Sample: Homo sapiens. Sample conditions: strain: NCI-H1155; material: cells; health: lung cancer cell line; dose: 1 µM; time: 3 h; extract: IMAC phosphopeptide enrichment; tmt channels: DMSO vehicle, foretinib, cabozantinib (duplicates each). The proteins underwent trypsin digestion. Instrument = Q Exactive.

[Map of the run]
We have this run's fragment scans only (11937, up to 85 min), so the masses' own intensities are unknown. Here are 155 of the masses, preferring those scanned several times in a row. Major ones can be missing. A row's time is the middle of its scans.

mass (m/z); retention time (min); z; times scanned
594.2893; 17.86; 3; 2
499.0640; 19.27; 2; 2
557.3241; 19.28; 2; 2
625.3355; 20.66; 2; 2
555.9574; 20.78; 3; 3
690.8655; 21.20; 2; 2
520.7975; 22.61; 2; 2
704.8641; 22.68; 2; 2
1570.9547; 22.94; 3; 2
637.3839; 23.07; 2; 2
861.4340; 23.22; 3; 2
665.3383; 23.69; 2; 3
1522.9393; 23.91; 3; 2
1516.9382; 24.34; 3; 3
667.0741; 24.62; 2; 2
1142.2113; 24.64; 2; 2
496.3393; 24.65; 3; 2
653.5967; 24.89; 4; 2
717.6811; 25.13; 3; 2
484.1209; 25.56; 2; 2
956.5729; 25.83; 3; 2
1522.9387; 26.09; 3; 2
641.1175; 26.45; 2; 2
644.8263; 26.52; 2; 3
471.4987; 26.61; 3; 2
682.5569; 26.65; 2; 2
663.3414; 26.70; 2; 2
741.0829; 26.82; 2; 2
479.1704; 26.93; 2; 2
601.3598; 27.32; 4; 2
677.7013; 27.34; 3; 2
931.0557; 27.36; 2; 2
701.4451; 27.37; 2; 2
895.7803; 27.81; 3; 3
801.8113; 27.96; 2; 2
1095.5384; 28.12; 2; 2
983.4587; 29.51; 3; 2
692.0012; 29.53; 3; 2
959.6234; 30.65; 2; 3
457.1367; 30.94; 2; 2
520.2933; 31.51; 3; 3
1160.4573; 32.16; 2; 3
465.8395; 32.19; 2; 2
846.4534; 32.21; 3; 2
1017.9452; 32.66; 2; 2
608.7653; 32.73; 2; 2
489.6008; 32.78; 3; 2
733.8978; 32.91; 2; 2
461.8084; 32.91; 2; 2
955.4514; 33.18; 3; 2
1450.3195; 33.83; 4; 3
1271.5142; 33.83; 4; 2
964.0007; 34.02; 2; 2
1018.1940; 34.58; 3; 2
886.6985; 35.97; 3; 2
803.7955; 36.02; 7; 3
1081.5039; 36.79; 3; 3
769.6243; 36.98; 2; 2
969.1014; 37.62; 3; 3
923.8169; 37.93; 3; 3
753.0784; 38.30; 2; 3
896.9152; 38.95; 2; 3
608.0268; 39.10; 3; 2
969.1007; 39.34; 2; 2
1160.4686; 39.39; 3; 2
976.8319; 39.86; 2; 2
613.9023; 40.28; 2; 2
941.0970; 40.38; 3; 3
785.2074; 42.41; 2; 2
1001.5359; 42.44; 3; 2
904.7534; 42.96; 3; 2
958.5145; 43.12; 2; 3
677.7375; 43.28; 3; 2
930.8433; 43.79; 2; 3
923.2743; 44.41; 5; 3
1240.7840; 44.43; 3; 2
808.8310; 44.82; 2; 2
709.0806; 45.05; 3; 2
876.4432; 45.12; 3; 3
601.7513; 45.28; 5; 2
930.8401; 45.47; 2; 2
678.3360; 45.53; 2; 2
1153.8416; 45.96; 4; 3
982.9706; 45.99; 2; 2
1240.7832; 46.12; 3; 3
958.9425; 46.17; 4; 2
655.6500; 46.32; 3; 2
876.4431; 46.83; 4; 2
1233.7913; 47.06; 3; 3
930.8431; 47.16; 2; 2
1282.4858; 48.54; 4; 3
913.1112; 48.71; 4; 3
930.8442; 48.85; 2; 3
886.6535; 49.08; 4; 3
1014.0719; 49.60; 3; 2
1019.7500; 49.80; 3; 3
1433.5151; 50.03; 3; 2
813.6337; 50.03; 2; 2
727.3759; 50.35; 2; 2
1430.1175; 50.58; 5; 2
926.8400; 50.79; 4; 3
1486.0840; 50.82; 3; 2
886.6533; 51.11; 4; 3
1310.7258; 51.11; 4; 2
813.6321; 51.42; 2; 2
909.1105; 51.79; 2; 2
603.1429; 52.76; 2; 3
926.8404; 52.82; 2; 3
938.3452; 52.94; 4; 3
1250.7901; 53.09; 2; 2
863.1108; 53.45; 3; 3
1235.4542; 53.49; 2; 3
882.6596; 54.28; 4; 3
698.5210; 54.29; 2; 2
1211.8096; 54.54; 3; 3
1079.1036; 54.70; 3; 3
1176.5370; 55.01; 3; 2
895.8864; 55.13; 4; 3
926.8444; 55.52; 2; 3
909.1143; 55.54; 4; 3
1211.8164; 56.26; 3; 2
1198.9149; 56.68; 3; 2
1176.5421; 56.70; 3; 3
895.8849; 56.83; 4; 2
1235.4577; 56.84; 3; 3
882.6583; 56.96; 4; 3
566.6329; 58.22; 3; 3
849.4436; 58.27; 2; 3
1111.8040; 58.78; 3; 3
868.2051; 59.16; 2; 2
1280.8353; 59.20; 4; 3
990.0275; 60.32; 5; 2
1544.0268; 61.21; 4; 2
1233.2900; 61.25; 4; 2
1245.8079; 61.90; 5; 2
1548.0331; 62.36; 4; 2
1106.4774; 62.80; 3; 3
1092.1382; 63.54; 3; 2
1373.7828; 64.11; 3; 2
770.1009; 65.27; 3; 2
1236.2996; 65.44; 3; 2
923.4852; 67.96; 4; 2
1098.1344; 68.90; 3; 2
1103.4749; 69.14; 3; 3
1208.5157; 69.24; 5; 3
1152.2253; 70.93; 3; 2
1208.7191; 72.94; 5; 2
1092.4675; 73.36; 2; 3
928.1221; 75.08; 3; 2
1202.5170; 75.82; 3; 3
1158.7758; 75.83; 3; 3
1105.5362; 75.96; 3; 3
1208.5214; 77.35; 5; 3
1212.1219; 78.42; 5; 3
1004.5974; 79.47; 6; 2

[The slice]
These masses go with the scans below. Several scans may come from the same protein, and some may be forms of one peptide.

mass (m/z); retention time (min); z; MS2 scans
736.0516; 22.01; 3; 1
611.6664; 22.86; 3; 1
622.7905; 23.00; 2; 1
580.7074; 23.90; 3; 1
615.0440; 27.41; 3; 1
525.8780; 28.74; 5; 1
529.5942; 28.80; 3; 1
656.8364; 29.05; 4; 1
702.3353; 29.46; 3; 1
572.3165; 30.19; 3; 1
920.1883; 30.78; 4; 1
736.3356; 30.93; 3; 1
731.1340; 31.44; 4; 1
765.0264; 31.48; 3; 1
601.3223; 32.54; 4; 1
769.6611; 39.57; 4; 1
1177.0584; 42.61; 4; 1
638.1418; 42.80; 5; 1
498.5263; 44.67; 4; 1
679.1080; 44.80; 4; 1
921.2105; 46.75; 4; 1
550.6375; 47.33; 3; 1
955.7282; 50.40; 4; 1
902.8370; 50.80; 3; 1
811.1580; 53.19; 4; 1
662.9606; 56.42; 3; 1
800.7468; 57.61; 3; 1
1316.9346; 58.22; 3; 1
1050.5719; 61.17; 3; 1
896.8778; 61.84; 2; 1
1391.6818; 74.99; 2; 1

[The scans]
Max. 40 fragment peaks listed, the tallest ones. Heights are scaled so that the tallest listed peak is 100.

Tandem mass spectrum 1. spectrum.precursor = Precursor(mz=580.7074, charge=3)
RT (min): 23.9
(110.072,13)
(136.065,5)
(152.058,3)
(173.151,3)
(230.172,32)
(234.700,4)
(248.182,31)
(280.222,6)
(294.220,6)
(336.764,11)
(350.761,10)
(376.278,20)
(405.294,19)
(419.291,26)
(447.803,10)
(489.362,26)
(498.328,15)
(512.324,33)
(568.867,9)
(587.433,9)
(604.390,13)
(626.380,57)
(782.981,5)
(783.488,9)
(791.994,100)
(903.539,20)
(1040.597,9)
Ion assignments: {"376.28": "y1", "489.36": "y2", "604.39": "y3", "903.54": "y6", "1040.60": "y7", "587.43": "b1", "294.22": "b1^2", "350.76": "b2^2", "419.29": "b3^2", "447.80": "b4^2", "512.32": "b5^2", "568.87": "b6^2", "626.38": "b7^2", "110.07": "immonium H", "230.17": "tag ion"}
ID: (+229.16)-K(+229.16)IHGEIDIK(+229.16)
Reliability: 99%
Lower-ranked matches: none found

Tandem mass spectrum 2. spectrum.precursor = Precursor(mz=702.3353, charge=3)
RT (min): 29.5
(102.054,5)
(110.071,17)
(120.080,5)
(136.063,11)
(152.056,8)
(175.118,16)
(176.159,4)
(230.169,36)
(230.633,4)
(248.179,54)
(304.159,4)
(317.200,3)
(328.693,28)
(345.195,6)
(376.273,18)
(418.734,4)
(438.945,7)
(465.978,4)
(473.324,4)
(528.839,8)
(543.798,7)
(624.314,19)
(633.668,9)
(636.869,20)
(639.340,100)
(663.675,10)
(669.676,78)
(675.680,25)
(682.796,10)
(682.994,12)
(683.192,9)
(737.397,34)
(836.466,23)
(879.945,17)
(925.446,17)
Ion assignments: {"175.12": "y1", "304.16": "y2", "230.63": "y3^2", "328.69": "y5^2", "317.20": "b1", "624.31": "b4", "737.40": "b5", "836.47": "b6", "669.68": "precursor-H3PO4^3", "102.05": "immonium E", "230.17": "tag ion"}
ID: (+229.16)-SYGSLVQSAC(+57.02)S(+79.97)PVRER
Reliability: 80%
Lower-ranked matches: (+229.16)-SYGSLVQS(+79.97)AC(+57.02)SPVRER (15%)
Too few site-determining ions to place the modification firmly.

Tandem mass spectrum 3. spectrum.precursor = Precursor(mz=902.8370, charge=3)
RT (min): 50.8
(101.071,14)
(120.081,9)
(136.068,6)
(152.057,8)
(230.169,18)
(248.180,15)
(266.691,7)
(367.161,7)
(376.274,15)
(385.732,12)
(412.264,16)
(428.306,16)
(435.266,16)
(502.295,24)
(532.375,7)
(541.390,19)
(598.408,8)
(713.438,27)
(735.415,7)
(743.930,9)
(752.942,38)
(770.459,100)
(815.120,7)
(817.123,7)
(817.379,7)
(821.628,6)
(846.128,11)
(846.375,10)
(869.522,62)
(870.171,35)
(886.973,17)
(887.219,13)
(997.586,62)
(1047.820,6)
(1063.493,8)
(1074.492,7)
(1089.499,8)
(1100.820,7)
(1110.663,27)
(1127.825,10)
Ion assignments: {"532.38": "y2", "266.69": "y2^2", "770.46": "b6", "869.52": "b7", "997.59": "b8", "1110.66": "b9", "101.07": "immonium Q", "230.17": "tag ion"}
ID: (+229.16)-GEGLLAVQIT(+79.97)DQEGK(+229.16)PK(+229.16)R
Reliability: 40%
Lower-ranked matches: anything else (60%)

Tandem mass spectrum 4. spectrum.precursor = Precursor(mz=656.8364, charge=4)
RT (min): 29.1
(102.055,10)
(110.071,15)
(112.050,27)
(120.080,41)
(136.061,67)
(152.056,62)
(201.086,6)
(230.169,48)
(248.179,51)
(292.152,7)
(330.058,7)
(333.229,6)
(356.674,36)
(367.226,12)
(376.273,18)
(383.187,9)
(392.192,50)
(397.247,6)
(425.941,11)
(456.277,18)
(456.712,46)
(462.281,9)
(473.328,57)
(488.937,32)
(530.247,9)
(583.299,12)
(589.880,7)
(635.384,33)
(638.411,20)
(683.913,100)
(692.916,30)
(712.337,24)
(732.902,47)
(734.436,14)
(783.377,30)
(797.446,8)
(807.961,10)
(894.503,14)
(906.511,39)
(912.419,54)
Ion assignments: {"376.27": "y1", "473.33": "y2", "732.90": "y8^2", "488.94": "y8^3", "367.23": "b1", "583.30": "b3", "292.15": "b3^2", "712.34": "b4", "356.67": "b4^2", "783.38": "b5", "392.19": "b5^2", "912.42": "b6", "456.71": "b6^2", "530.25": "b7^2", "635.38": "y7-H3PO4^2", "683.91": "y8-H3PO4^2", "734.44": "y9-H3PO4^2", "383.19": "b5-H2O^2", "201.09": "int(EA)", "102.06": "immonium E", "110.07": "immonium H", "120.08": "immonium F", "230.17": "tag ion"}
ID: (+229.16)-HSEEAEFTPPLK(+229.16)C(+57.02)S(+79.97)PK(+229.16)
Reliability: 99%
Lower-ranked matches: none found

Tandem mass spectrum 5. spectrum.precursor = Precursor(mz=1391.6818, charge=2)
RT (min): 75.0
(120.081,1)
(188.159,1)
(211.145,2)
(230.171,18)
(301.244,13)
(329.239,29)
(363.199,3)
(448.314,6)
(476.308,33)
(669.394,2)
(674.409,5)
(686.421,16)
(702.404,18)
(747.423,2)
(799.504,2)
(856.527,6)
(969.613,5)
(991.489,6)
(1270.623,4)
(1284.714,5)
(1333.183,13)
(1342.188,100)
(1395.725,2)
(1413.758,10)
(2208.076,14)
Ion assignments: {"363.20": "y3", "686.42": "y6", "799.50": "y7", "856.53": "y8", "969.61": "y9", "1284.71": "y12", "1413.76": "y13", "329.24": "b1", "476.31": "b2", "702.40": "b4", "669.39": "y6-NH3", "991.49": "y19-H3PO4^2", "1270.62": "b10-H3PO4", "2208.08": "b19-H3PO4", "301.24": "a1", "448.31": "a2", "674.41": "a4", "1342.19": "precursor-H3PO4^2", "211.15": "int(LP)", "120.08": "immonium F", "230.17": "tag ion"}
ID: (+229.16)-VFPEPTES(+79.97)GDEGEELGLPLLSTR as its M+1 isotope
Reliability: 60%
Lower-ranked matches: (+229.16)-VFPEPT(+79.97)ESGDEGEELGLPLLSTR as its M+1 isotope (40%)
Too few site-determining ions to place the modification firmly.

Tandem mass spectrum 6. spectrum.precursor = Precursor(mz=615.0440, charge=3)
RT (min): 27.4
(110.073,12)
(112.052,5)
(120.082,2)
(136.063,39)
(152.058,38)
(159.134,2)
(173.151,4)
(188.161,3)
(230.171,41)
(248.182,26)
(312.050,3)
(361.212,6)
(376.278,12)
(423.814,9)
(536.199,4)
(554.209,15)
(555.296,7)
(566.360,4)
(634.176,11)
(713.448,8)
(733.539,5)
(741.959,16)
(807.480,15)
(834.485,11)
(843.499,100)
Ion assignments: {"376.28": "y1", "733.54": "y2", "423.81": "y3^2", "713.45": "y8^2", "741.96": "y9^2", "361.21": "b1", "555.30": "b3", "110.07": "immonium H", "230.17": "tag ion"}
ID: (+229.16)-MGHALEEIK(+229.16)K(+229.16)
Reliability: 99%
Lower-ranked matches: none found

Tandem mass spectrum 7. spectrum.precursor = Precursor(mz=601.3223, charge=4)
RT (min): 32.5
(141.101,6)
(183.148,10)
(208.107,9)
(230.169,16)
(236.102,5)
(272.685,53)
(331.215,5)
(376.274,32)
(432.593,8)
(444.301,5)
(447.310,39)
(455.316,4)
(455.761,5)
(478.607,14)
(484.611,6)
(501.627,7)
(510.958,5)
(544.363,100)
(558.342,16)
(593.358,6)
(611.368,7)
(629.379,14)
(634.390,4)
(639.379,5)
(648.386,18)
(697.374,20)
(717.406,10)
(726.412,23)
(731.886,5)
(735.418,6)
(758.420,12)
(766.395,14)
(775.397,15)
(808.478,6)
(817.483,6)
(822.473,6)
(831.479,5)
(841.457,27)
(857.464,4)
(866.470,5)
Ion assignments: {"376.27": "y1", "447.31": "y2", "544.36": "y3", "272.69": "y3^2", "331.22": "b1", "444.30": "b2", "558.34": "b3", "629.38": "b4", "758.42": "b5", "697.37": "b8^2", "611.37": "b4-H2O", "841.46": "b6-H3PO4", "648.39": "b8-H3PO4^2", "731.89": "b9-H2O^2", "775.40": "b10-H3PO4^2", "455.32": "int(PK(+229.16))", "230.17": "tag ion"}
ID: (+229.16)-TLNAET(+79.97)PK(+229.16)SS(+79.97)PLPAK(+229.16) as its M+1 isotope
Reliability: 60%
Lower-ranked matches: (+229.16)-TLNAET(+79.97)PK(+229.16)S(+79.97)SPLPAK(+229.16) as its M+1 isotope (35%)
Too few site-determining ions to place the modification firmly.

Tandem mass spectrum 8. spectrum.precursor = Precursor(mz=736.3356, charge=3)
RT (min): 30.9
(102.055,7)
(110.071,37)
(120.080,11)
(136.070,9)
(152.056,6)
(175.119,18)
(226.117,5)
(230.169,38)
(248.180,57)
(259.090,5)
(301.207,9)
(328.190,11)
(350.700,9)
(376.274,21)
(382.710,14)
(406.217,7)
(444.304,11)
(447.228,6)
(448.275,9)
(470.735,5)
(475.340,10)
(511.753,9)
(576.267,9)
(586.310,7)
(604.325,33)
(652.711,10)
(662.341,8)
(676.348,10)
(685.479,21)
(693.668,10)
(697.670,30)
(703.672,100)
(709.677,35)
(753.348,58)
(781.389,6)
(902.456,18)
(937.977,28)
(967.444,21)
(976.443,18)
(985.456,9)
Ion assignments: {"175.12": "y1", "382.71": "y7^2", "447.23": "y8^2", "511.75": "y9^2", "576.27": "y10^2", "753.35": "y13^2", "301.21": "b1", "448.28": "b2", "676.35": "y6-NH3", "604.33": "b4-H3PO4", "703.67": "precursor-H3PO4^3", "102.06": "immonium E", "120.08": "immonium F", "230.17": "tag ion"}
ID: (+229.16)-AFSS(+79.97)PQEEEEAGFTGRR
Reliability: 85%
Lower-ranked matches: (+229.16)-AFS(+79.97)SPQEEEEAGFTGRR (10%)
Too few site-determining ions to place the modification firmly.

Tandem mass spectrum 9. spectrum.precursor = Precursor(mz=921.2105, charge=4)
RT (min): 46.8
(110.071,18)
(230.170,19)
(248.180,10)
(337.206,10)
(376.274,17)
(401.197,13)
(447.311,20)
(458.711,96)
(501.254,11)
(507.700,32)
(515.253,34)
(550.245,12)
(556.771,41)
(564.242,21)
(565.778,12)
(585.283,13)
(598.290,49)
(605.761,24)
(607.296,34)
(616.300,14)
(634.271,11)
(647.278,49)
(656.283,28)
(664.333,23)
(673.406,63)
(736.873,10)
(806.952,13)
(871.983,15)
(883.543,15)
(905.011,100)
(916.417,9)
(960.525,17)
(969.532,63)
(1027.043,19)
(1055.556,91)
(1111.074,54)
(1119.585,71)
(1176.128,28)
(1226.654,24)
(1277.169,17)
Ion assignments: {"376.27": "y1", "447.31": "y2", "673.41": "y4", "337.21": "y4^2", "883.54": "y6", "806.95": "y12^2", "905.01": "y14^2", "969.53": "y15^2", "1027.04": "y16^2", "1055.56": "y17^2", "1119.59": "y18^2", "1176.13": "y19^2", "1226.65": "y20^2", "1277.17": "y21^2", "507.70": "b6^2", "564.24": "b7^2", "960.53": "y15-H2O^2", "1111.07": "y18-NH3^2", "664.33": "b4-H3PO4", "401.20": "b5-H3PO4^2", "916.42": "b6-H3PO4", "458.71": "b6-H3PO4^2", "515.25": "b7-H3PO4^2", "565.78": "b8-H3PO4^2", "605.76": "b8-H2O^2", "616.30": "b9-H3PO4^2", "656.28": "b9-H2O^2", "736.87": "b11-H3PO4^2", "110.07": "immonium H", "230.17": "tag ion"}
ID: (+229.16)-S(+79.97)FSMHDLTTIQGDEPVGQRPYQPLPEAK(+229.16) as its M+2 isotope
Reliability: 55%
Lower-ranked matches: (+229.16)-SFS(+79.97)MHDLTTIQGDEPVGQRPYQPLPEAK(+229.16) as its M+2 isotope (40%)
Too few site-determining ions to place the modification firmly.

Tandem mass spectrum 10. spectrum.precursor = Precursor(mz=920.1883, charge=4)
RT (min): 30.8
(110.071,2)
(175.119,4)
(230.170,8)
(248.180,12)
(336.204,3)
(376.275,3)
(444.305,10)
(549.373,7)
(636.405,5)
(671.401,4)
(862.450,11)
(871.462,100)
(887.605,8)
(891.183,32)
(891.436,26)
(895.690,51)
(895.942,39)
Ion assignments: {"376.28": "y1", "887.61": "y4", "444.31": "y4^2", "549.37": "y6^2", "636.41": "y8^2", "671.40": "b4", "336.20": "b4^2", "895.69": "precursor-H3PO4^4", "110.07": "immonium H", "230.17": "tag ion", "895.94": "precursor-H3PO4^4 iso1"}
ID: (+229.16)-GRLDSS(+79.97)EMDHSENEDYTMSSPLPGK(+229.16)K(+229.16)
Reliability: 15%
Lower-ranked matches: (+229.16)-GRLDS(+79.97)SEMDHSENEDYTMSSPLPGK(+229.16)K(+229.16) (10%); (+229.16)-GRLDSSEMDHSENEDYTMSS(+79.97)PLPGK(+229.16)K(+229.16) (10%); (+229.16)-GRLDSSEMDHS(+79.97)ENEDYTMSSPLPGK(+229.16)K(+229.16) (10%); anything else (55%)
Too few site-determining ions to place the modification firmly.

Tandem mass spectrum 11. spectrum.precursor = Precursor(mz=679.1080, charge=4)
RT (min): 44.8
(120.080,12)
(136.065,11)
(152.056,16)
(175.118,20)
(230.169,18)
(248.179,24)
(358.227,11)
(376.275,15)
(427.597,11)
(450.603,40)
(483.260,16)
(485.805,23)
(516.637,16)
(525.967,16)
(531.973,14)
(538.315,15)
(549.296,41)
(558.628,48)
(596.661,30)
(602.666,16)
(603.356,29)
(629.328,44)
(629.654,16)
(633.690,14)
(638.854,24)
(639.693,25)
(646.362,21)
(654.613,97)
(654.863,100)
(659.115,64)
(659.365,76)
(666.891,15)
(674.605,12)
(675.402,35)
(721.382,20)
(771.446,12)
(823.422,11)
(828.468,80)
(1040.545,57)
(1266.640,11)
Ion assignments: {"175.12": "y1", "603.36": "y5", "771.45": "y7", "828.47": "y8", "1040.55": "y10", "1266.64": "y12", "485.81": "b6^2", "427.60": "b9^3", "483.26": "b10^3", "558.63": "b12^3", "823.42": "y16-H3PO4^2", "675.40": "b10-H3PO4^2", "654.61": "precursor-H3PO4^4", "674.61": "precursor-H2O^4", "120.08": "immonium F", "230.17": "tag ion", "654.86": "precursor-H3PO4^4 iso1"}
ID: (+229.16)-MVIQLRPGRS(+79.97)PEPDGPAPAFLR
Reliability: 90%
Lower-ranked matches: none found

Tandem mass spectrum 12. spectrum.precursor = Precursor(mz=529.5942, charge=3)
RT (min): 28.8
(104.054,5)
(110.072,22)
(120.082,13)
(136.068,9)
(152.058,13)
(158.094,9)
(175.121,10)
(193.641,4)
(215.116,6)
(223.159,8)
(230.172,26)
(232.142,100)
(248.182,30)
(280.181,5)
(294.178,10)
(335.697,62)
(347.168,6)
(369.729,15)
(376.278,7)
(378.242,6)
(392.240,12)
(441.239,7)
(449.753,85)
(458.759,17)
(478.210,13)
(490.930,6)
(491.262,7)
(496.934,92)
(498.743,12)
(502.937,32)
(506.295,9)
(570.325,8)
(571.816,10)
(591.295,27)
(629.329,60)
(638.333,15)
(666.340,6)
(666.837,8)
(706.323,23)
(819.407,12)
Ion assignments: {"175.12": "y1", "232.14": "y2", "347.17": "y3", "478.21": "y4", "591.30": "y5", "706.32": "y6", "819.41": "y7", "193.64": "b1^2", "294.18": "b3^2", "498.74": "b6^2", "158.09": "y1-NH3", "215.12": "y2-NH3", "570.33": "b3-NH3", "335.70": "b4-H3PO4^2", "392.24": "b5-H3PO4^2", "449.75": "b6-H3PO4^2", "506.30": "b7-H3PO4^2", "571.82": "b8-H3PO4^2", "629.33": "b9-H3PO4^2", "496.93": "precursor-H3PO4^3", "104.05": "immonium M", "230.17": "tag ion"}
ID: (+229.16)-RSNT(+79.97)LDIMDGR
Reliability: 98%
Lower-ranked matches: none found

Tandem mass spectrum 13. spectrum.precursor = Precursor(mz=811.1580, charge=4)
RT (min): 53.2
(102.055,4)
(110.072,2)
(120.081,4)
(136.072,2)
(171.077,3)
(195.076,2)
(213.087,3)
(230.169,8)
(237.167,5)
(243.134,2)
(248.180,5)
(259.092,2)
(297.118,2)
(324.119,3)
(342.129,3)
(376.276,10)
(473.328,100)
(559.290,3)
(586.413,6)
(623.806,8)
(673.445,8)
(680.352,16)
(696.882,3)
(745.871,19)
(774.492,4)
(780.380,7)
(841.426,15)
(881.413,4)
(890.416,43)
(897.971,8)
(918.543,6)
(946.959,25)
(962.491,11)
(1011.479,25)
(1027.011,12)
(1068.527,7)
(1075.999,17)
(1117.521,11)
Ion assignments: {"376.28": "y1", "473.33": "y2", "237.17": "y2^2", "586.41": "y3", "673.45": "y4", "774.49": "y5", "918.54": "y7", "559.29": "b5^2", "623.81": "b6^2", "680.35": "b7^2", "745.87": "b8^2", "890.42": "b11^2", "946.96": "b12^2", "1011.48": "b13^2", "1076.00": "b14^2", "696.88": "b8-H3PO4^2", "780.38": "b9-H2O^2", "841.43": "b11-H3PO4^2", "881.41": "b11-H2O^2", "897.97": "b12-H3PO4^2", "962.49": "b13-H3PO4^2", "1027.01": "b14-H3PO4^2", "1117.52": "b15-H2O^2", "243.13": "int(EL)", "259.09": "int(EE)", "102.06": "immonium E", "120.08": "immonium F", "230.17": "tag ion"}
ID: (+229.16)-SFS(+79.97)K(+229.16)EELMSSDLEETAGSTSIPK(+229.16) as its M+1 isotope
Reliability: 55%
Lower-ranked matches: (+229.16)-S(+79.97)FSK(+229.16)EELMSSDLEETAGSTSIPK(+229.16) as its M+1 isotope (45%)
Too few site-determining ions to place the modification firmly.

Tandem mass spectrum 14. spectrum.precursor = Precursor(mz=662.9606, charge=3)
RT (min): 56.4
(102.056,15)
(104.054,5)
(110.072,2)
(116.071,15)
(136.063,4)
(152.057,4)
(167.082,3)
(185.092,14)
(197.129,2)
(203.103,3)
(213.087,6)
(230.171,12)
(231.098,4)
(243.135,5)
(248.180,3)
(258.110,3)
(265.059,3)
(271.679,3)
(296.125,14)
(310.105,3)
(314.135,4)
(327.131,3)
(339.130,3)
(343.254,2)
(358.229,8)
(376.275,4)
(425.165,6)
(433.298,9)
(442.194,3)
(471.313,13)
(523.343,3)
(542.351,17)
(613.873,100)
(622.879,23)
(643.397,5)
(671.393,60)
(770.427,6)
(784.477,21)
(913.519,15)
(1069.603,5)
Ion assignments: {"116.07": "y1", "358.23": "b1", "471.31": "b2", "542.35": "b3", "671.39": "b4", "784.48": "b5", "913.52": "b6", "185.09": "y2-H3PO4", "265.06": "y2-H2O", "314.14": "y3-H3PO4", "442.19": "y4-H3PO4", "643.40": "a4", "203.10": "int(ET-CO)", "213.09": "int(ET-H2O)", "231.10": "int(ET)", "243.14": "int(EL)", "258.11": "int(QE)", "102.06": "immonium E", "104.05": "immonium M", "230.17": "tag ion"}
ID: (+229.16)-QLAELETEDGMQES(+79.97)P as its M+1 isotope
Reliability: 90%
Lower-ranked matches: (+229.16)-QLAELET(+79.97)EDGMQESP as its M+1 isotope (10%)
Too few site-determining ions to place the modification firmly.

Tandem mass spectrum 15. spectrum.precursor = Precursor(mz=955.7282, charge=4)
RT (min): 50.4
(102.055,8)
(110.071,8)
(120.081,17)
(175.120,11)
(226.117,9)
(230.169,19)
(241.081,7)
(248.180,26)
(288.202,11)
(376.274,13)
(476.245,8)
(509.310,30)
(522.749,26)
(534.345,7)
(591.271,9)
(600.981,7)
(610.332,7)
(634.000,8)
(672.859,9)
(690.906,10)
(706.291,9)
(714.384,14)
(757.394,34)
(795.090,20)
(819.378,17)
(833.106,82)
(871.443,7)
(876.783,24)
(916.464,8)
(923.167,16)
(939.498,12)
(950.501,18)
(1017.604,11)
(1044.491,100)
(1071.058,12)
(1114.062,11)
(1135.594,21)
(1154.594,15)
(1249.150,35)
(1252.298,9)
Ion assignments: {"175.12": "y1", "476.25": "y4", "591.27": "y5", "706.29": "y6", "819.38": "y7", "1044.49": "y9", "522.75": "y9^2", "600.98": "b10^3", "950.50": "b11^2", "634.00": "b11^3", "1071.06": "b13^2", "714.38": "b13^3", "1135.59": "b14^2", "757.39": "b14^3", "795.09": "b15^3", "1249.15": "b16^2", "833.11": "b16^3", "876.78": "b17^3", "226.12": "int(PQ)", "102.06": "immonium E", "110.07": "immonium H", "120.08": "immonium F", "230.17": "tag ion"}
ID: (+229.16)-RQEEFEHK(+229.16)EEVLQELNMFPQLDDEATR as its M+1 isotope
Reliability: 95%
Lower-ranked matches: (+229.16)-RQEEFEHK(+229.16)EEVLQELN(+0.98)MFPQLDDEATR (5%)
The 1 Da shift has two readings: isotope or deamidation.

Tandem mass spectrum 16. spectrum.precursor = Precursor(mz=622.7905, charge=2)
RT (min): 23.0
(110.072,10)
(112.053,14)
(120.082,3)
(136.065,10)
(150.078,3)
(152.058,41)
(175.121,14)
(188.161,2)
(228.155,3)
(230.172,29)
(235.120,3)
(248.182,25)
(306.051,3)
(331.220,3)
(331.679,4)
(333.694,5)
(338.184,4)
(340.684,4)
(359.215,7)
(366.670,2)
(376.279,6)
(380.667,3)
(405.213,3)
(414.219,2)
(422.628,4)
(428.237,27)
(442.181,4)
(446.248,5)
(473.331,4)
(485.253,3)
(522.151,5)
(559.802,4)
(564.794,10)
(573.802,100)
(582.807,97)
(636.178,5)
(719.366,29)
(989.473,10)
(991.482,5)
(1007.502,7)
Ion assignments: {"175.12": "y1", "338.18": "y2", "485.25": "y3", "719.37": "y5", "359.22": "b1", "380.67": "b4^2", "428.24": "b2-H3PO4", "331.68": "b4-H3PO4^2", "405.21": "b5-H3PO4^2", "331.22": "a1", "573.80": "precursor-H3PO4^2", "235.12": "int(PH)", "110.07": "immonium H", "120.08": "immonium F", "230.17": "tag ion"}
ID: (+229.16)-ES(+79.97)PHFYR
Reliability: 99%
Lower-ranked matches: none found

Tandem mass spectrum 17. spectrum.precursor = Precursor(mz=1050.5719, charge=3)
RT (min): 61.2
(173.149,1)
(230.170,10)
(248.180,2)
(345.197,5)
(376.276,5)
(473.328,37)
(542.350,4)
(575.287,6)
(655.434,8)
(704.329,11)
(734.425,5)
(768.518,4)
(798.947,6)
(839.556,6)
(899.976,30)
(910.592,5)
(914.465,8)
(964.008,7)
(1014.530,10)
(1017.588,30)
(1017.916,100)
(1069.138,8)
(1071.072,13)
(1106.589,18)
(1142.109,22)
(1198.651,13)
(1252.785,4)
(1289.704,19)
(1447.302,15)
Ion assignments: {"376.28": "y1", "473.33": "y2", "345.20": "b1", "575.29": "b3", "704.33": "b4", "914.47": "b6", "734.43": "b9^2", "798.95": "b10^2", "899.98": "b12^2", "964.01": "b13^2", "1014.53": "b14^2", "1071.07": "b15^2", "1106.59": "b16^2", "1142.11": "b17^2", "1198.65": "b18^2", "542.35": "y3-H3PO4", "655.43": "y4-H3PO4", "768.52": "y5-H3PO4", "839.56": "y6-H3PO4", "910.59": "y7-H3PO4", "1252.79": "y10-H3PO4", "1069.14": "y16-H3PO4^2", "1289.70": "b20-H3PO4^2", "1017.59": "precursor-H3PO4^3", "230.17": "tag ion", "1017.92": "precursor-H3PO4^3 iso1"}
ID: (+229.16)-DTEEPLPVK(+229.16)ESDQTLAALLS(+79.97)PK(+229.16) as its M+1 isotope
Reliability: 99%
Lower-ranked matches: none found

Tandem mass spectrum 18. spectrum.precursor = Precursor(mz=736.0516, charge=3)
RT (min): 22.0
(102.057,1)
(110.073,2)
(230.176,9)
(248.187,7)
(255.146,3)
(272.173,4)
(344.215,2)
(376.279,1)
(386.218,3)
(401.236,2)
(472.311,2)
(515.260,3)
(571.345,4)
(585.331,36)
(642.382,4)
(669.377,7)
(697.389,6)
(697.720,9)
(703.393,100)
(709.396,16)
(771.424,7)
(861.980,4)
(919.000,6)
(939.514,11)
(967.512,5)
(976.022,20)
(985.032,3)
Ion assignments: {"272.17": "y2", "386.22": "y3", "515.26": "y4", "585.33": "y8^2", "344.22": "b1", "401.24": "b2", "571.35": "b4", "642.38": "b5", "771.42": "b6", "255.15": "y2-NH3", "669.38": "y10-H3PO4^2", "939.51": "b8-H3PO4", "861.98": "b13-H3PO4^2", "919.00": "b14-H3PO4^2", "472.31": "a3", "703.39": "precursor-H3PO4^3", "102.06": "immonium E"}
ID: (+229.16)-NGVAAEVS(+79.97)PAK(+229.16)EENPR
Reliability: 99%
Lower-ranked matches: none found

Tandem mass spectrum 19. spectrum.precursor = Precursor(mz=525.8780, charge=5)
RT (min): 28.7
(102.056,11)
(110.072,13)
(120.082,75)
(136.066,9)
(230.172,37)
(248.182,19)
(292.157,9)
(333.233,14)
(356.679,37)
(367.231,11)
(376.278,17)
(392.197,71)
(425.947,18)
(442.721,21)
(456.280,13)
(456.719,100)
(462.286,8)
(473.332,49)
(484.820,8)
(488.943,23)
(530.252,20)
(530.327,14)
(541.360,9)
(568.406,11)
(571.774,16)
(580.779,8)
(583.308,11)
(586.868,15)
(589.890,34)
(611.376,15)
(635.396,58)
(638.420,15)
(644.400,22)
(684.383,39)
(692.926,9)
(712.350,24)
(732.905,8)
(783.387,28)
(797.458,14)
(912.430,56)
Ion assignments: {"376.28": "y1", "473.33": "y2", "684.38": "y7^2", "732.91": "y8^2", "488.94": "y8^3", "367.23": "b1", "583.31": "b3", "292.16": "b3^2", "712.35": "b4", "356.68": "b4^2", "783.39": "b5", "392.20": "b5^2", "912.43": "b6", "456.72": "b6^2", "530.25": "b7^2", "580.78": "b8^2", "530.33": "y5-H3PO4^2", "586.87": "y6-H3PO4^2", "635.40": "y7-H3PO4^2", "571.77": "b8-H2O^2", "568.41": "int(PLK(+229.16))", "102.06": "immonium E", "110.07": "immonium H", "120.08": "immonium F", "230.17": "tag ion"}
ID: (+229.16)-HSEEAEFTPPLK(+229.16)C(+57.02)S(+79.97)PK(+229.16) as its M+1 isotope
Reliability: 98%
Lower-ranked matches: none found

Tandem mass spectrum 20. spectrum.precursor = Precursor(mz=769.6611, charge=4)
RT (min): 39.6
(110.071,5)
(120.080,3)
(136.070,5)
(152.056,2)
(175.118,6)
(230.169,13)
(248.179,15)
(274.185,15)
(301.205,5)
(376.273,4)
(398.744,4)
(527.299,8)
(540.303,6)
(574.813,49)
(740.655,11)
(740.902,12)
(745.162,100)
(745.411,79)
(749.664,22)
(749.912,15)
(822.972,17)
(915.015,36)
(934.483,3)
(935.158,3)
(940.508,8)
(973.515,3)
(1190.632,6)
Ion assignments: {"175.12": "y1", "274.19": "y2", "1190.63": "y10", "822.97": "y12^2", "915.02": "y14^2", "301.21": "b1", "527.30": "b3", "398.74": "b5^2", "540.30": "b8^2", "934.48": "b21^3", "574.81": "b9-H3PO4^2", "230.17": "tag ion"}
ID: (+229.16)-APELRGPES(+79.97)PSPK(+229.16)PEYSVIVEVR as its M+1 isotope
Reliability: 90%
Lower-ranked matches: none found

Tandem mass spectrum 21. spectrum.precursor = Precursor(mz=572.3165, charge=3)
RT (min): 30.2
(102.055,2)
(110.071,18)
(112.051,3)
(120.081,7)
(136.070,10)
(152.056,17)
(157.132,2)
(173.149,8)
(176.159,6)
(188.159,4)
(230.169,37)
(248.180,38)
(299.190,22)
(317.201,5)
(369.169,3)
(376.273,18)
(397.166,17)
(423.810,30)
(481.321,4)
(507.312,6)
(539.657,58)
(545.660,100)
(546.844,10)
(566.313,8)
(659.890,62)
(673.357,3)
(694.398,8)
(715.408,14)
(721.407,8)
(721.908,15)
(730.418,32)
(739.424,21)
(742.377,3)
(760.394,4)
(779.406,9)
Ion assignments: {"376.27": "y1", "423.81": "y3^2", "481.32": "y4^2", "546.84": "y5^2", "659.89": "y7^2", "397.17": "b1", "369.17": "a1", "539.66": "precursor-H3PO4^3", "566.31": "precursor-H2O^3", "102.06": "immonium E", "230.17": "tag ion"}
ID: (+229.16)-S(+79.97)PEMDK(+229.16)LK(+229.16)
Reliability: 80%
Lower-ranked matches: anything else (20%)

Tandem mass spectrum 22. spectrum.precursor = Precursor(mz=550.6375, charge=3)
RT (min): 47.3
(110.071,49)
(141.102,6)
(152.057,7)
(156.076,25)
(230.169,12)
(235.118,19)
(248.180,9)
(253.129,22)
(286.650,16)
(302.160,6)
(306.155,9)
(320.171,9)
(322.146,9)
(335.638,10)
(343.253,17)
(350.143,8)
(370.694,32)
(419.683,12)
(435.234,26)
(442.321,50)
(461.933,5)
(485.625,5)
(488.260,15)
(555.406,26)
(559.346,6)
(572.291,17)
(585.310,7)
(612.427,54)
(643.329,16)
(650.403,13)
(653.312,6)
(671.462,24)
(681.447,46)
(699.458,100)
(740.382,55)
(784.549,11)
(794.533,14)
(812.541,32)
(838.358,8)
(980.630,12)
Ion assignments: {"156.08": "y1", "253.13": "y2", "335.64": "y5^2", "838.36": "y7", "419.68": "y7^2", "343.25": "b1", "442.32": "b2", "555.41": "b3", "612.43": "b4", "699.46": "b5", "812.54": "b6", "980.63": "b8", "559.35": "b9^2", "235.12": "y2-H2O", "322.15": "y3-H3PO4", "435.23": "y4-H3PO4", "572.29": "y5-H3PO4", "286.65": "y5-H3PO4^2", "643.33": "y6-H3PO4", "740.38": "y7-H3PO4", "370.69": "y7-H3PO4^2", "681.45": "b5-H2O", "794.53": "b6-H2O", "650.40": "b11-H3PO4^2", "671.46": "a5", "784.55": "a6", "306.16": "int(PAH)", "110.07": "immonium H", "230.17": "tag ion"}
ID: (+229.16)-LVIGSLPAHLS(+79.97)PH
Reliability: 99%
Lower-ranked matches: none found

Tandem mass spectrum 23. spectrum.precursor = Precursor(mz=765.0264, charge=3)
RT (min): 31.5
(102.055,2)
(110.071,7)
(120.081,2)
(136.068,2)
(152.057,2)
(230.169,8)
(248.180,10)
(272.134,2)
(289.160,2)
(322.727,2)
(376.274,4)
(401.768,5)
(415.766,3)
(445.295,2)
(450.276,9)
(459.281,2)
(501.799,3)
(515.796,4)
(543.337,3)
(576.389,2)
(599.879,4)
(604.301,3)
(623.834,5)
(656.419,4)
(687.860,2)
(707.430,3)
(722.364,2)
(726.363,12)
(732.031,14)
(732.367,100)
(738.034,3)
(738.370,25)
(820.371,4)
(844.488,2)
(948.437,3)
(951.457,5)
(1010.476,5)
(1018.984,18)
Ion assignments: {"289.16": "y3", "604.30": "y6", "820.37": "y8", "948.44": "y9", "322.73": "b2^2", "415.77": "b3^2", "272.13": "y3-NH3", "450.28": "b4-H3PO4^2", "515.80": "b5-H3PO4^2", "623.83": "b7-H3PO4^2", "687.86": "b8-H3PO4^2", "732.03": "precursor-H3PO4^3", "102.06": "immonium E", "230.17": "tag ion", "732.37": "precursor-H3PO4^3 iso1"}
ID: (+229.16)-K(+229.16)GWS(+79.97)MSEQSEESVGGR as its M+1 isotope
Reliability: 85%
Lower-ranked matches: (+229.16)-K(+229.16)GWSMS(+79.97)EQSEESVGGR as its M+1 isotope (5%)
Too few site-determining ions to place the modification firmly.

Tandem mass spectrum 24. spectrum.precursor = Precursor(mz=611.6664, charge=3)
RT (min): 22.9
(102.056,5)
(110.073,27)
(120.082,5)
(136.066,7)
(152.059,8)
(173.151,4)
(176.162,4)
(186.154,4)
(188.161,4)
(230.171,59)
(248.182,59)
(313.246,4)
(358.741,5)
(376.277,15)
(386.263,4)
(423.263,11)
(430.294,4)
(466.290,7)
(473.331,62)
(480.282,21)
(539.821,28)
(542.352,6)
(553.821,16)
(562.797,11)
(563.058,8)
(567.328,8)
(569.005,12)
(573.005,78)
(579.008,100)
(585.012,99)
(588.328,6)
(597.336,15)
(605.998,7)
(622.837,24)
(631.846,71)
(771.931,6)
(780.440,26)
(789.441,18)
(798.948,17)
Ion assignments: {"376.28": "y1", "473.33": "y2", "358.74": "b2^2", "423.26": "b3^2", "480.28": "b4^2", "553.82": "b5^2", "597.34": "b6^2", "542.35": "y3-H3PO4", "588.33": "b6-H2O^2", "631.85": "b7-H3PO4^2", "579.01": "precursor-H3PO4^3", "606.00": "precursor-NH3^3", "102.06": "immonium E", "120.08": "immonium F", "230.17": "tag ion"}
ID: (+229.16)-K(+229.16)EENFSS(+79.97)PK(+229.16)
Reliability: 95%
Lower-ranked matches: none found

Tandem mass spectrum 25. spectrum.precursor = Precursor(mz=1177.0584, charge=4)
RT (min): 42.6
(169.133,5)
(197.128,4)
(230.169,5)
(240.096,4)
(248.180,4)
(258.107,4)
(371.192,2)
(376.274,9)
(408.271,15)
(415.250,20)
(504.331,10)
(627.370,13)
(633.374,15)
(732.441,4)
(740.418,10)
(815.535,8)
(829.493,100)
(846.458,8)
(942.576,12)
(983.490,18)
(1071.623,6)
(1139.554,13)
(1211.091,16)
Ion assignments: {"376.27": "y1", "504.33": "y2", "633.37": "y3", "732.44": "y4", "829.49": "y5", "415.25": "y5^2", "942.58": "y6", "1071.62": "y7", "815.54": "b3", "408.27": "b3^2", "627.37": "b7^2", "740.42": "b9^2", "846.46": "b11^2", "983.49": "b13^2", "1211.09": "b18^2", "169.13": "int(PV-CO)", "197.13": "int(PV)", "240.10": "int(EQ-H2O)", "258.11": "int(EQ)", "371.19": "int(IEQ)", "230.17": "tag ion"}
ID: (+229.16)-LK(+229.16)N(+0.98)GFPHPEPDC(+57.02)NPSEAAS(+79.97)EESNSEIEQEIPVEQK(+229.16) as its M+1 isotope
Reliability: 90%
Lower-ranked matches: none found

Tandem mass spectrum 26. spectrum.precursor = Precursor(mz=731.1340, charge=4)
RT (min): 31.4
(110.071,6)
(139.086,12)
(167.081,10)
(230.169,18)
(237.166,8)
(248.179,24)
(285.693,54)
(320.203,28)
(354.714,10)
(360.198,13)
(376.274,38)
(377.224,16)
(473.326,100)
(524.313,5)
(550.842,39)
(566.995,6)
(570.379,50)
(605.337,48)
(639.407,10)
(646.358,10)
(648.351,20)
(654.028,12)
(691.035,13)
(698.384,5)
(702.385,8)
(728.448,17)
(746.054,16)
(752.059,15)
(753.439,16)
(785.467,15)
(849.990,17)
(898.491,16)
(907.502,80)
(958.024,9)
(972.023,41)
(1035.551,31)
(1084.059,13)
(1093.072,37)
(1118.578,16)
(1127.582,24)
Ion assignments: {"376.27": "y1", "473.33": "y2", "237.17": "y2^2", "570.38": "y3", "285.69": "y3^2", "550.84": "b5^2", "728.45": "b8^2", "785.47": "b9^2", "849.99": "b10^2", "567.00": "b10^3", "907.50": "b11^2", "605.34": "b11^3", "972.02": "b12^2", "648.35": "b12^3", "691.04": "b13^3", "1093.07": "b14^2", "320.20": "y4-H3PO4^2", "753.44": "y5-H3PO4", "377.22": "y5-H3PO4^2", "898.49": "b11-H2O^2", "1084.06": "b14-H2O^2", "1127.58": "b15-H3PO4^2", "230.17": "tag ion"}
ID: (+229.16)-RLK(+229.16)EDILENEDEQNS(+79.97)PPK(+229.16)
Reliability: 99%
Lower-ranked matches: none found

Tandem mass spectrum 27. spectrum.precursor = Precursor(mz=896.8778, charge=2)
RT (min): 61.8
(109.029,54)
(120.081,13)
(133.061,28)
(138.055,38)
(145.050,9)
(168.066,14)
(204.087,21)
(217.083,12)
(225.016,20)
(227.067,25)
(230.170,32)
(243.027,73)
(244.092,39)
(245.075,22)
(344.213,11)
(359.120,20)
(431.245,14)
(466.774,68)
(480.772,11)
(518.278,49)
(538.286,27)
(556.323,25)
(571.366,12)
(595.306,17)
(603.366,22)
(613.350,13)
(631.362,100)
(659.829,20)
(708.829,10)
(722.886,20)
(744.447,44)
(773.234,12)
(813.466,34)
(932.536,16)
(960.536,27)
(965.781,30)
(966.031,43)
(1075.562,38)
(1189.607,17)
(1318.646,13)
Ion assignments: {"133.06": "y1", "344.21": "b1", "431.25": "b2", "518.28": "b3", "631.36": "b4", "744.45": "b5", "244.09": "y2-H2O", "245.08": "y2-NH3", "359.12": "y3-H2O", "613.35": "b4-H2O", "813.47": "b6-H3PO4", "960.54": "b7-H3PO4", "1075.56": "b8-H3PO4", "1189.61": "b9-H3PO4", "1318.65": "b10-H3PO4", "603.37": "a4", "120.08": "immonium F", "230.17": "tag ion"}
ID: (+229.16)-NSSLLS(+79.97)FDNEDEN
Reliability: 99%
Lower-ranked matches: none found

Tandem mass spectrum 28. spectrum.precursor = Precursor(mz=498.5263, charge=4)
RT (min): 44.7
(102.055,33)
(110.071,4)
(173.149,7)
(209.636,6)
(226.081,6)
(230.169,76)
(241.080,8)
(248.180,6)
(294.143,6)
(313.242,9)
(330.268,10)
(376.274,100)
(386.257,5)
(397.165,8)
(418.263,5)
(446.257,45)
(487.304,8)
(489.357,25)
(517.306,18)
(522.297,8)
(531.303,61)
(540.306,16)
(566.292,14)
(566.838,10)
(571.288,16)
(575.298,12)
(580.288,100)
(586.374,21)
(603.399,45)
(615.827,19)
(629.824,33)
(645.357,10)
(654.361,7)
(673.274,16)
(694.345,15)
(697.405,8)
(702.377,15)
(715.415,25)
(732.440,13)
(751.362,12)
Ion assignments: {"376.27": "y1", "489.36": "y2", "603.40": "y3", "732.44": "y4", "397.17": "b1", "673.27": "b3", "580.29": "b5^2", "629.82": "b6^2", "694.35": "b7^2", "751.36": "b8^2", "586.37": "y3-NH3", "715.42": "y4-NH3", "446.26": "b2-H3PO4", "575.30": "b3-H3PO4", "531.30": "b5-H3PO4^2", "571.29": "b5-H2O^2", "645.36": "b7-H3PO4^2", "702.38": "b8-H3PO4^2", "487.30": "int(EK(+229.16))", "102.06": "immonium E", "230.17": "tag ion"}
ID: (+229.16)-S(+79.97)FEEK(+229.16)VENLK(+229.16) as its M+1 isotope
Reliability: 99%
Lower-ranked matches: none found

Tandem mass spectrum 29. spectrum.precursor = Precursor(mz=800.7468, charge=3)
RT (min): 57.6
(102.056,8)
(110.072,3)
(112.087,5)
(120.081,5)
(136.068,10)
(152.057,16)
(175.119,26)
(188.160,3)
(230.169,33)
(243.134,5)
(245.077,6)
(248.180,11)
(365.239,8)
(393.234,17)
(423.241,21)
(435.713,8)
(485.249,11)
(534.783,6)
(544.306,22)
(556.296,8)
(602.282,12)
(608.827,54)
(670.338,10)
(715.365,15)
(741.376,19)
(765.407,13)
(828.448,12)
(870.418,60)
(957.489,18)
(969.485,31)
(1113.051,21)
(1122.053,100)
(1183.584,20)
Ion assignments: {"175.12": "y1", "423.24": "y6^2", "544.31": "y8^2", "608.83": "y9^2", "765.41": "y12^2", "393.23": "b1", "556.30": "b2", "670.34": "b4", "741.38": "b5", "870.42": "b6", "969.49": "b7", "1183.58": "b9", "1113.05": "b17^2", "602.28": "y4-NH3", "715.37": "y5-NH3", "828.45": "y6-NH3", "957.49": "y7-NH3", "365.24": "a1", "243.13": "int(EI)", "245.08": "int(DE)", "102.06": "immonium E", "112.09": "immonium R-NH3", "230.17": "tag ion"}
ID: (+229.16)-YYGGAEVVDEIELLC(+57.02)QRR as its M+1 isotope
Reliability: 99%
Lower-ranked matches: none found

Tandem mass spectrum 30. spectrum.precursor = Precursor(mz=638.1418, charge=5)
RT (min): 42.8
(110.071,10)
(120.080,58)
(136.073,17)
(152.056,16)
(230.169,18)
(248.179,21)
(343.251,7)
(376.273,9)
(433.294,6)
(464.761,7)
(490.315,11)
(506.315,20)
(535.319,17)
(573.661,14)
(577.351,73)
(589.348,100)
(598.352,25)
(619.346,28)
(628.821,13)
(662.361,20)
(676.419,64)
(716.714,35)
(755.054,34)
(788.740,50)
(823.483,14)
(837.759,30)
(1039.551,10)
Ion assignments: {"376.27": "y1", "490.32": "y2", "535.32": "y10^3", "573.66": "y11^3", "619.35": "y12^3", "662.36": "y13^3", "716.71": "y14^3", "755.05": "y15^3", "788.74": "y16^3", "837.76": "y17^3", "343.25": "b1", "506.32": "b2", "577.35": "b3", "676.42": "b4", "823.48": "b5", "1039.55": "b7", "110.07": "immonium H", "120.08": "immonium F", "136.07": "immonium Y", "230.17": "tag ion"}
ID: (+229.16)-LYAVFTDYEHDK(+229.16)VSRDEAVNK(+229.16)
Reliability: 99%
Lower-ranked matches: none found

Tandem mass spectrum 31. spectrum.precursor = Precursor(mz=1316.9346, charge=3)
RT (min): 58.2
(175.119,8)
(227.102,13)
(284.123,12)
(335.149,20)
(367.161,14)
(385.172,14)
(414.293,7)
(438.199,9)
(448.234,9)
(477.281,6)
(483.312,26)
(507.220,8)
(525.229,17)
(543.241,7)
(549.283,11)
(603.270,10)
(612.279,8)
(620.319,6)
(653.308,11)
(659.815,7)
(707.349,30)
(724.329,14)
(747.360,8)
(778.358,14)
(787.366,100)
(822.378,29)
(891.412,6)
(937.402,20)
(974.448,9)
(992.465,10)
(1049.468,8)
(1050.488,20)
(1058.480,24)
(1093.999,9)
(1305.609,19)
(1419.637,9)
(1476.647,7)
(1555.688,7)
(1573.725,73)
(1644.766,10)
Ion assignments: {"175.12": "y1", "335.15": "y2", "448.23": "y3", "549.28": "y4", "620.32": "y5", "707.35": "y6", "822.38": "y7", "937.40": "y8", "1050.49": "y9", "1305.61": "y12", "653.31": "y12^2", "1419.64": "y14", "1573.73": "y16", "787.37": "y16^2", "1644.77": "y17", "1058.48": "y22^2", "1094.00": "y23^2", "414.29": "b2", "778.36": "y16-H2O^2", "1049.47": "y22-H2O^2", "483.31": "b3-H3PO4", "747.36": "b5-H3PO4", "891.41": "b7-H3PO4", "992.47": "b8-H3PO4", "227.10": "int(PE)", "284.12": "int(PEG)", "385.17": "int(PEGT)", "543.24": "int(PEGTSA)"}
ID: (+229.16)-LAS(+79.97)PS(+79.97)GSTSSGLEVVAPEGTSAPGGGPGTLDDSATIC(+57.02)R as its M+1 isotope
Reliability: 70%
Lower-ranked matches: (+229.16)-LAS(+79.97)PSGS(+79.97)TSSGLEVVAPEGTSAPGGGPGTLDDSATIC(+57.02)R as its M+1 isotope (20%)
Too few site-determining ions to place the modification firmly.

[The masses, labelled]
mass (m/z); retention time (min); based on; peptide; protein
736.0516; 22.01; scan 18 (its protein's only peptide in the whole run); (+229.16)-NGVAAEVS(+79.97)PAK(+229.16)EENPR; HIRIP3 (rests on one peptide)
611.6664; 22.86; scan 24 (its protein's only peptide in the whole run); (+229.16)-K(+229.16)EENFSS(+79.97)PK(+229.16); SMC6 (rests on one peptide)
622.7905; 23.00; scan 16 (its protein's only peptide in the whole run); (+229.16)-ES(+79.97)PHFYR; JPH1 (rests on one peptide)
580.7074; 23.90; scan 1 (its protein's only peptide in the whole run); (+229.16)-K(+229.16)IHGEIDIK(+229.16); SYN1 (rests on one peptide)
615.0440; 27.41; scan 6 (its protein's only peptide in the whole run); (+229.16)-MGHALEEIK(+229.16)K(+229.16); KHDRBS3 (rests on one peptide)
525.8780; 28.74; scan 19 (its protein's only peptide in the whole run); (+229.16)-HSEEAEFTPPLK(+229.16)C(+57.02)S(+79.97)PK(+229.16) as its M+1 isotope; POLR1F (rests on one peptide)
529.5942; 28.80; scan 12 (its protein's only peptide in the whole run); (+229.16)-RSNT(+79.97)LDIMDGR; FRYL (rests on one peptide)
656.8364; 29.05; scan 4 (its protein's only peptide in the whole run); (+229.16)-HSEEAEFTPPLK(+229.16)C(+57.02)S(+79.97)PK(+229.16); POLR1F (rests on one peptide)
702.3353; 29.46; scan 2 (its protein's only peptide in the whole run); (+229.16)-SYGSLVQSAC(+57.02)S(+79.97)PVRER (site uncertain); LYSMD1 (rests on one peptide)
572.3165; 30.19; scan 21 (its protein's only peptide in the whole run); (+229.16)-S(+79.97)PEMDK(+229.16)LK(+229.16) (uncertain); ZZEF1, if the peptide is right (rests on one peptide)
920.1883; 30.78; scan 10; (+229.16)-GRLDSS(+79.97)EMDHSENEDYTMSSPLPGK(+229.16)K(+229.16) (only a guess); PDS5B, if the peptide is right
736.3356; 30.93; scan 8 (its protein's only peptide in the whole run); (+229.16)-AFSS(+79.97)PQEEEEAGFTGRR (site uncertain); ELOA (rests on one peptide)
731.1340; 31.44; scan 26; (+229.16)-RLK(+229.16)EDILENEDEQNS(+79.97)PPK(+229.16); PDS5B
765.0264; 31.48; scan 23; (+229.16)-K(+229.16)GWS(+79.97)MSEQSEESVGGR as its M+1 isotope (site uncertain); LIMA1
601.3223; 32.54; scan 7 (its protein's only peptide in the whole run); (+229.16)-TLNAET(+79.97)PK(+229.16)SS(+79.97)PLPAK(+229.16) as its M+1 isotope (site uncertain); MEPCE (rests on one peptide)
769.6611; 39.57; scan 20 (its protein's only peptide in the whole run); (+229.16)-APELRGPES(+79.97)PSPK(+229.16)PEYSVIVEVR as its M+1 isotope; MYT1 (rests on one peptide)
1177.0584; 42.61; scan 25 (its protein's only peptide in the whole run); (+229.16)-LK(+229.16)N(+0.98)GFPHPEPDC(+57.02)NPSEAAS(+79.97)EESNSEIEQEIPVEQK(+229.16) as its M+1 isotope; DDX21 (rests on one peptide)
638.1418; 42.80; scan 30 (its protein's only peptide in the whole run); (+229.16)-LYAVFTDYEHDK(+229.16)VSRDEAVNK(+229.16); PNPT1 (rests on one peptide)
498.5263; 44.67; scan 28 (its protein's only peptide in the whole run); (+229.16)-S(+79.97)FEEK(+229.16)VENLK(+229.16) as its M+1 isotope; TPD52 (rests on one peptide)
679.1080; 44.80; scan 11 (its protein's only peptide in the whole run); (+229.16)-MVIQLRPGRS(+79.97)PEPDGPAPAFLR; CEP170B (rests on one peptide)
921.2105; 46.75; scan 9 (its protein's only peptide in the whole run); (+229.16)-S(+79.97)FSMHDLTTIQGDEPVGQRPYQPLPEAK(+229.16) as its M+2 isotope (site uncertain); REEP3 (rests on one peptide)
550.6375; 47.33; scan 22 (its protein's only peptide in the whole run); (+229.16)-LVIGSLPAHLS(+79.97)PH; ZNRF2 (rests on one peptide)
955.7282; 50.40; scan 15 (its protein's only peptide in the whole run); (+229.16)-RQEEFEHK(+229.16)EEVLQELNMFPQLDDEATR as its M+1 isotope; GNL3L (rests on one peptide)
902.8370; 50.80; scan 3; (+229.16)-GEGLLAVQIT(+79.97)DQEGK(+229.16)PK(+229.16)R (only a guess); FLNB, if the peptide is right
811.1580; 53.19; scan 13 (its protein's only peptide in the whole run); (+229.16)-SFS(+79.97)K(+229.16)EELMSSDLEETAGSTSIPK(+229.16) as its M+1 isotope (site uncertain); NOP56 (rests on one peptide)
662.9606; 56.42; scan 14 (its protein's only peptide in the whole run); (+229.16)-QLAELETEDGMQES(+79.97)P as its M+1 isotope (site uncertain); MTMR9 (rests on one peptide)
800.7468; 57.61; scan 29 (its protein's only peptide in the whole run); (+229.16)-YYGGAEVVDEIELLC(+57.02)QRR as its M+1 isotope; SHMT2 (rests on one peptide)
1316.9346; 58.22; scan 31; (+229.16)-LAS(+79.97)PS(+79.97)GSTSSGLEVVAPEGTSAPGGGPGTLDDSATIC(+57.02)R as its M+1 isotope (site uncertain); TRIM28
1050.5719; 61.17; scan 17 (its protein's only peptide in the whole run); (+229.16)-DTEEPLPVK(+229.16)ESDQTLAALLS(+79.97)PK(+229.16) as its M+1 isotope; SON (rests on one peptide)
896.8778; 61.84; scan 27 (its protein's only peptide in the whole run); (+229.16)-NSSLLS(+79.97)FDNEDEN; KIAA1143 (rests on one peptide)
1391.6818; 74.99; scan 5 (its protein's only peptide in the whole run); (+229.16)-VFPEPTES(+79.97)GDEGEELGLPLLSTR as its M+1 isotope (site uncertain); WRAP53 (rests on one peptide)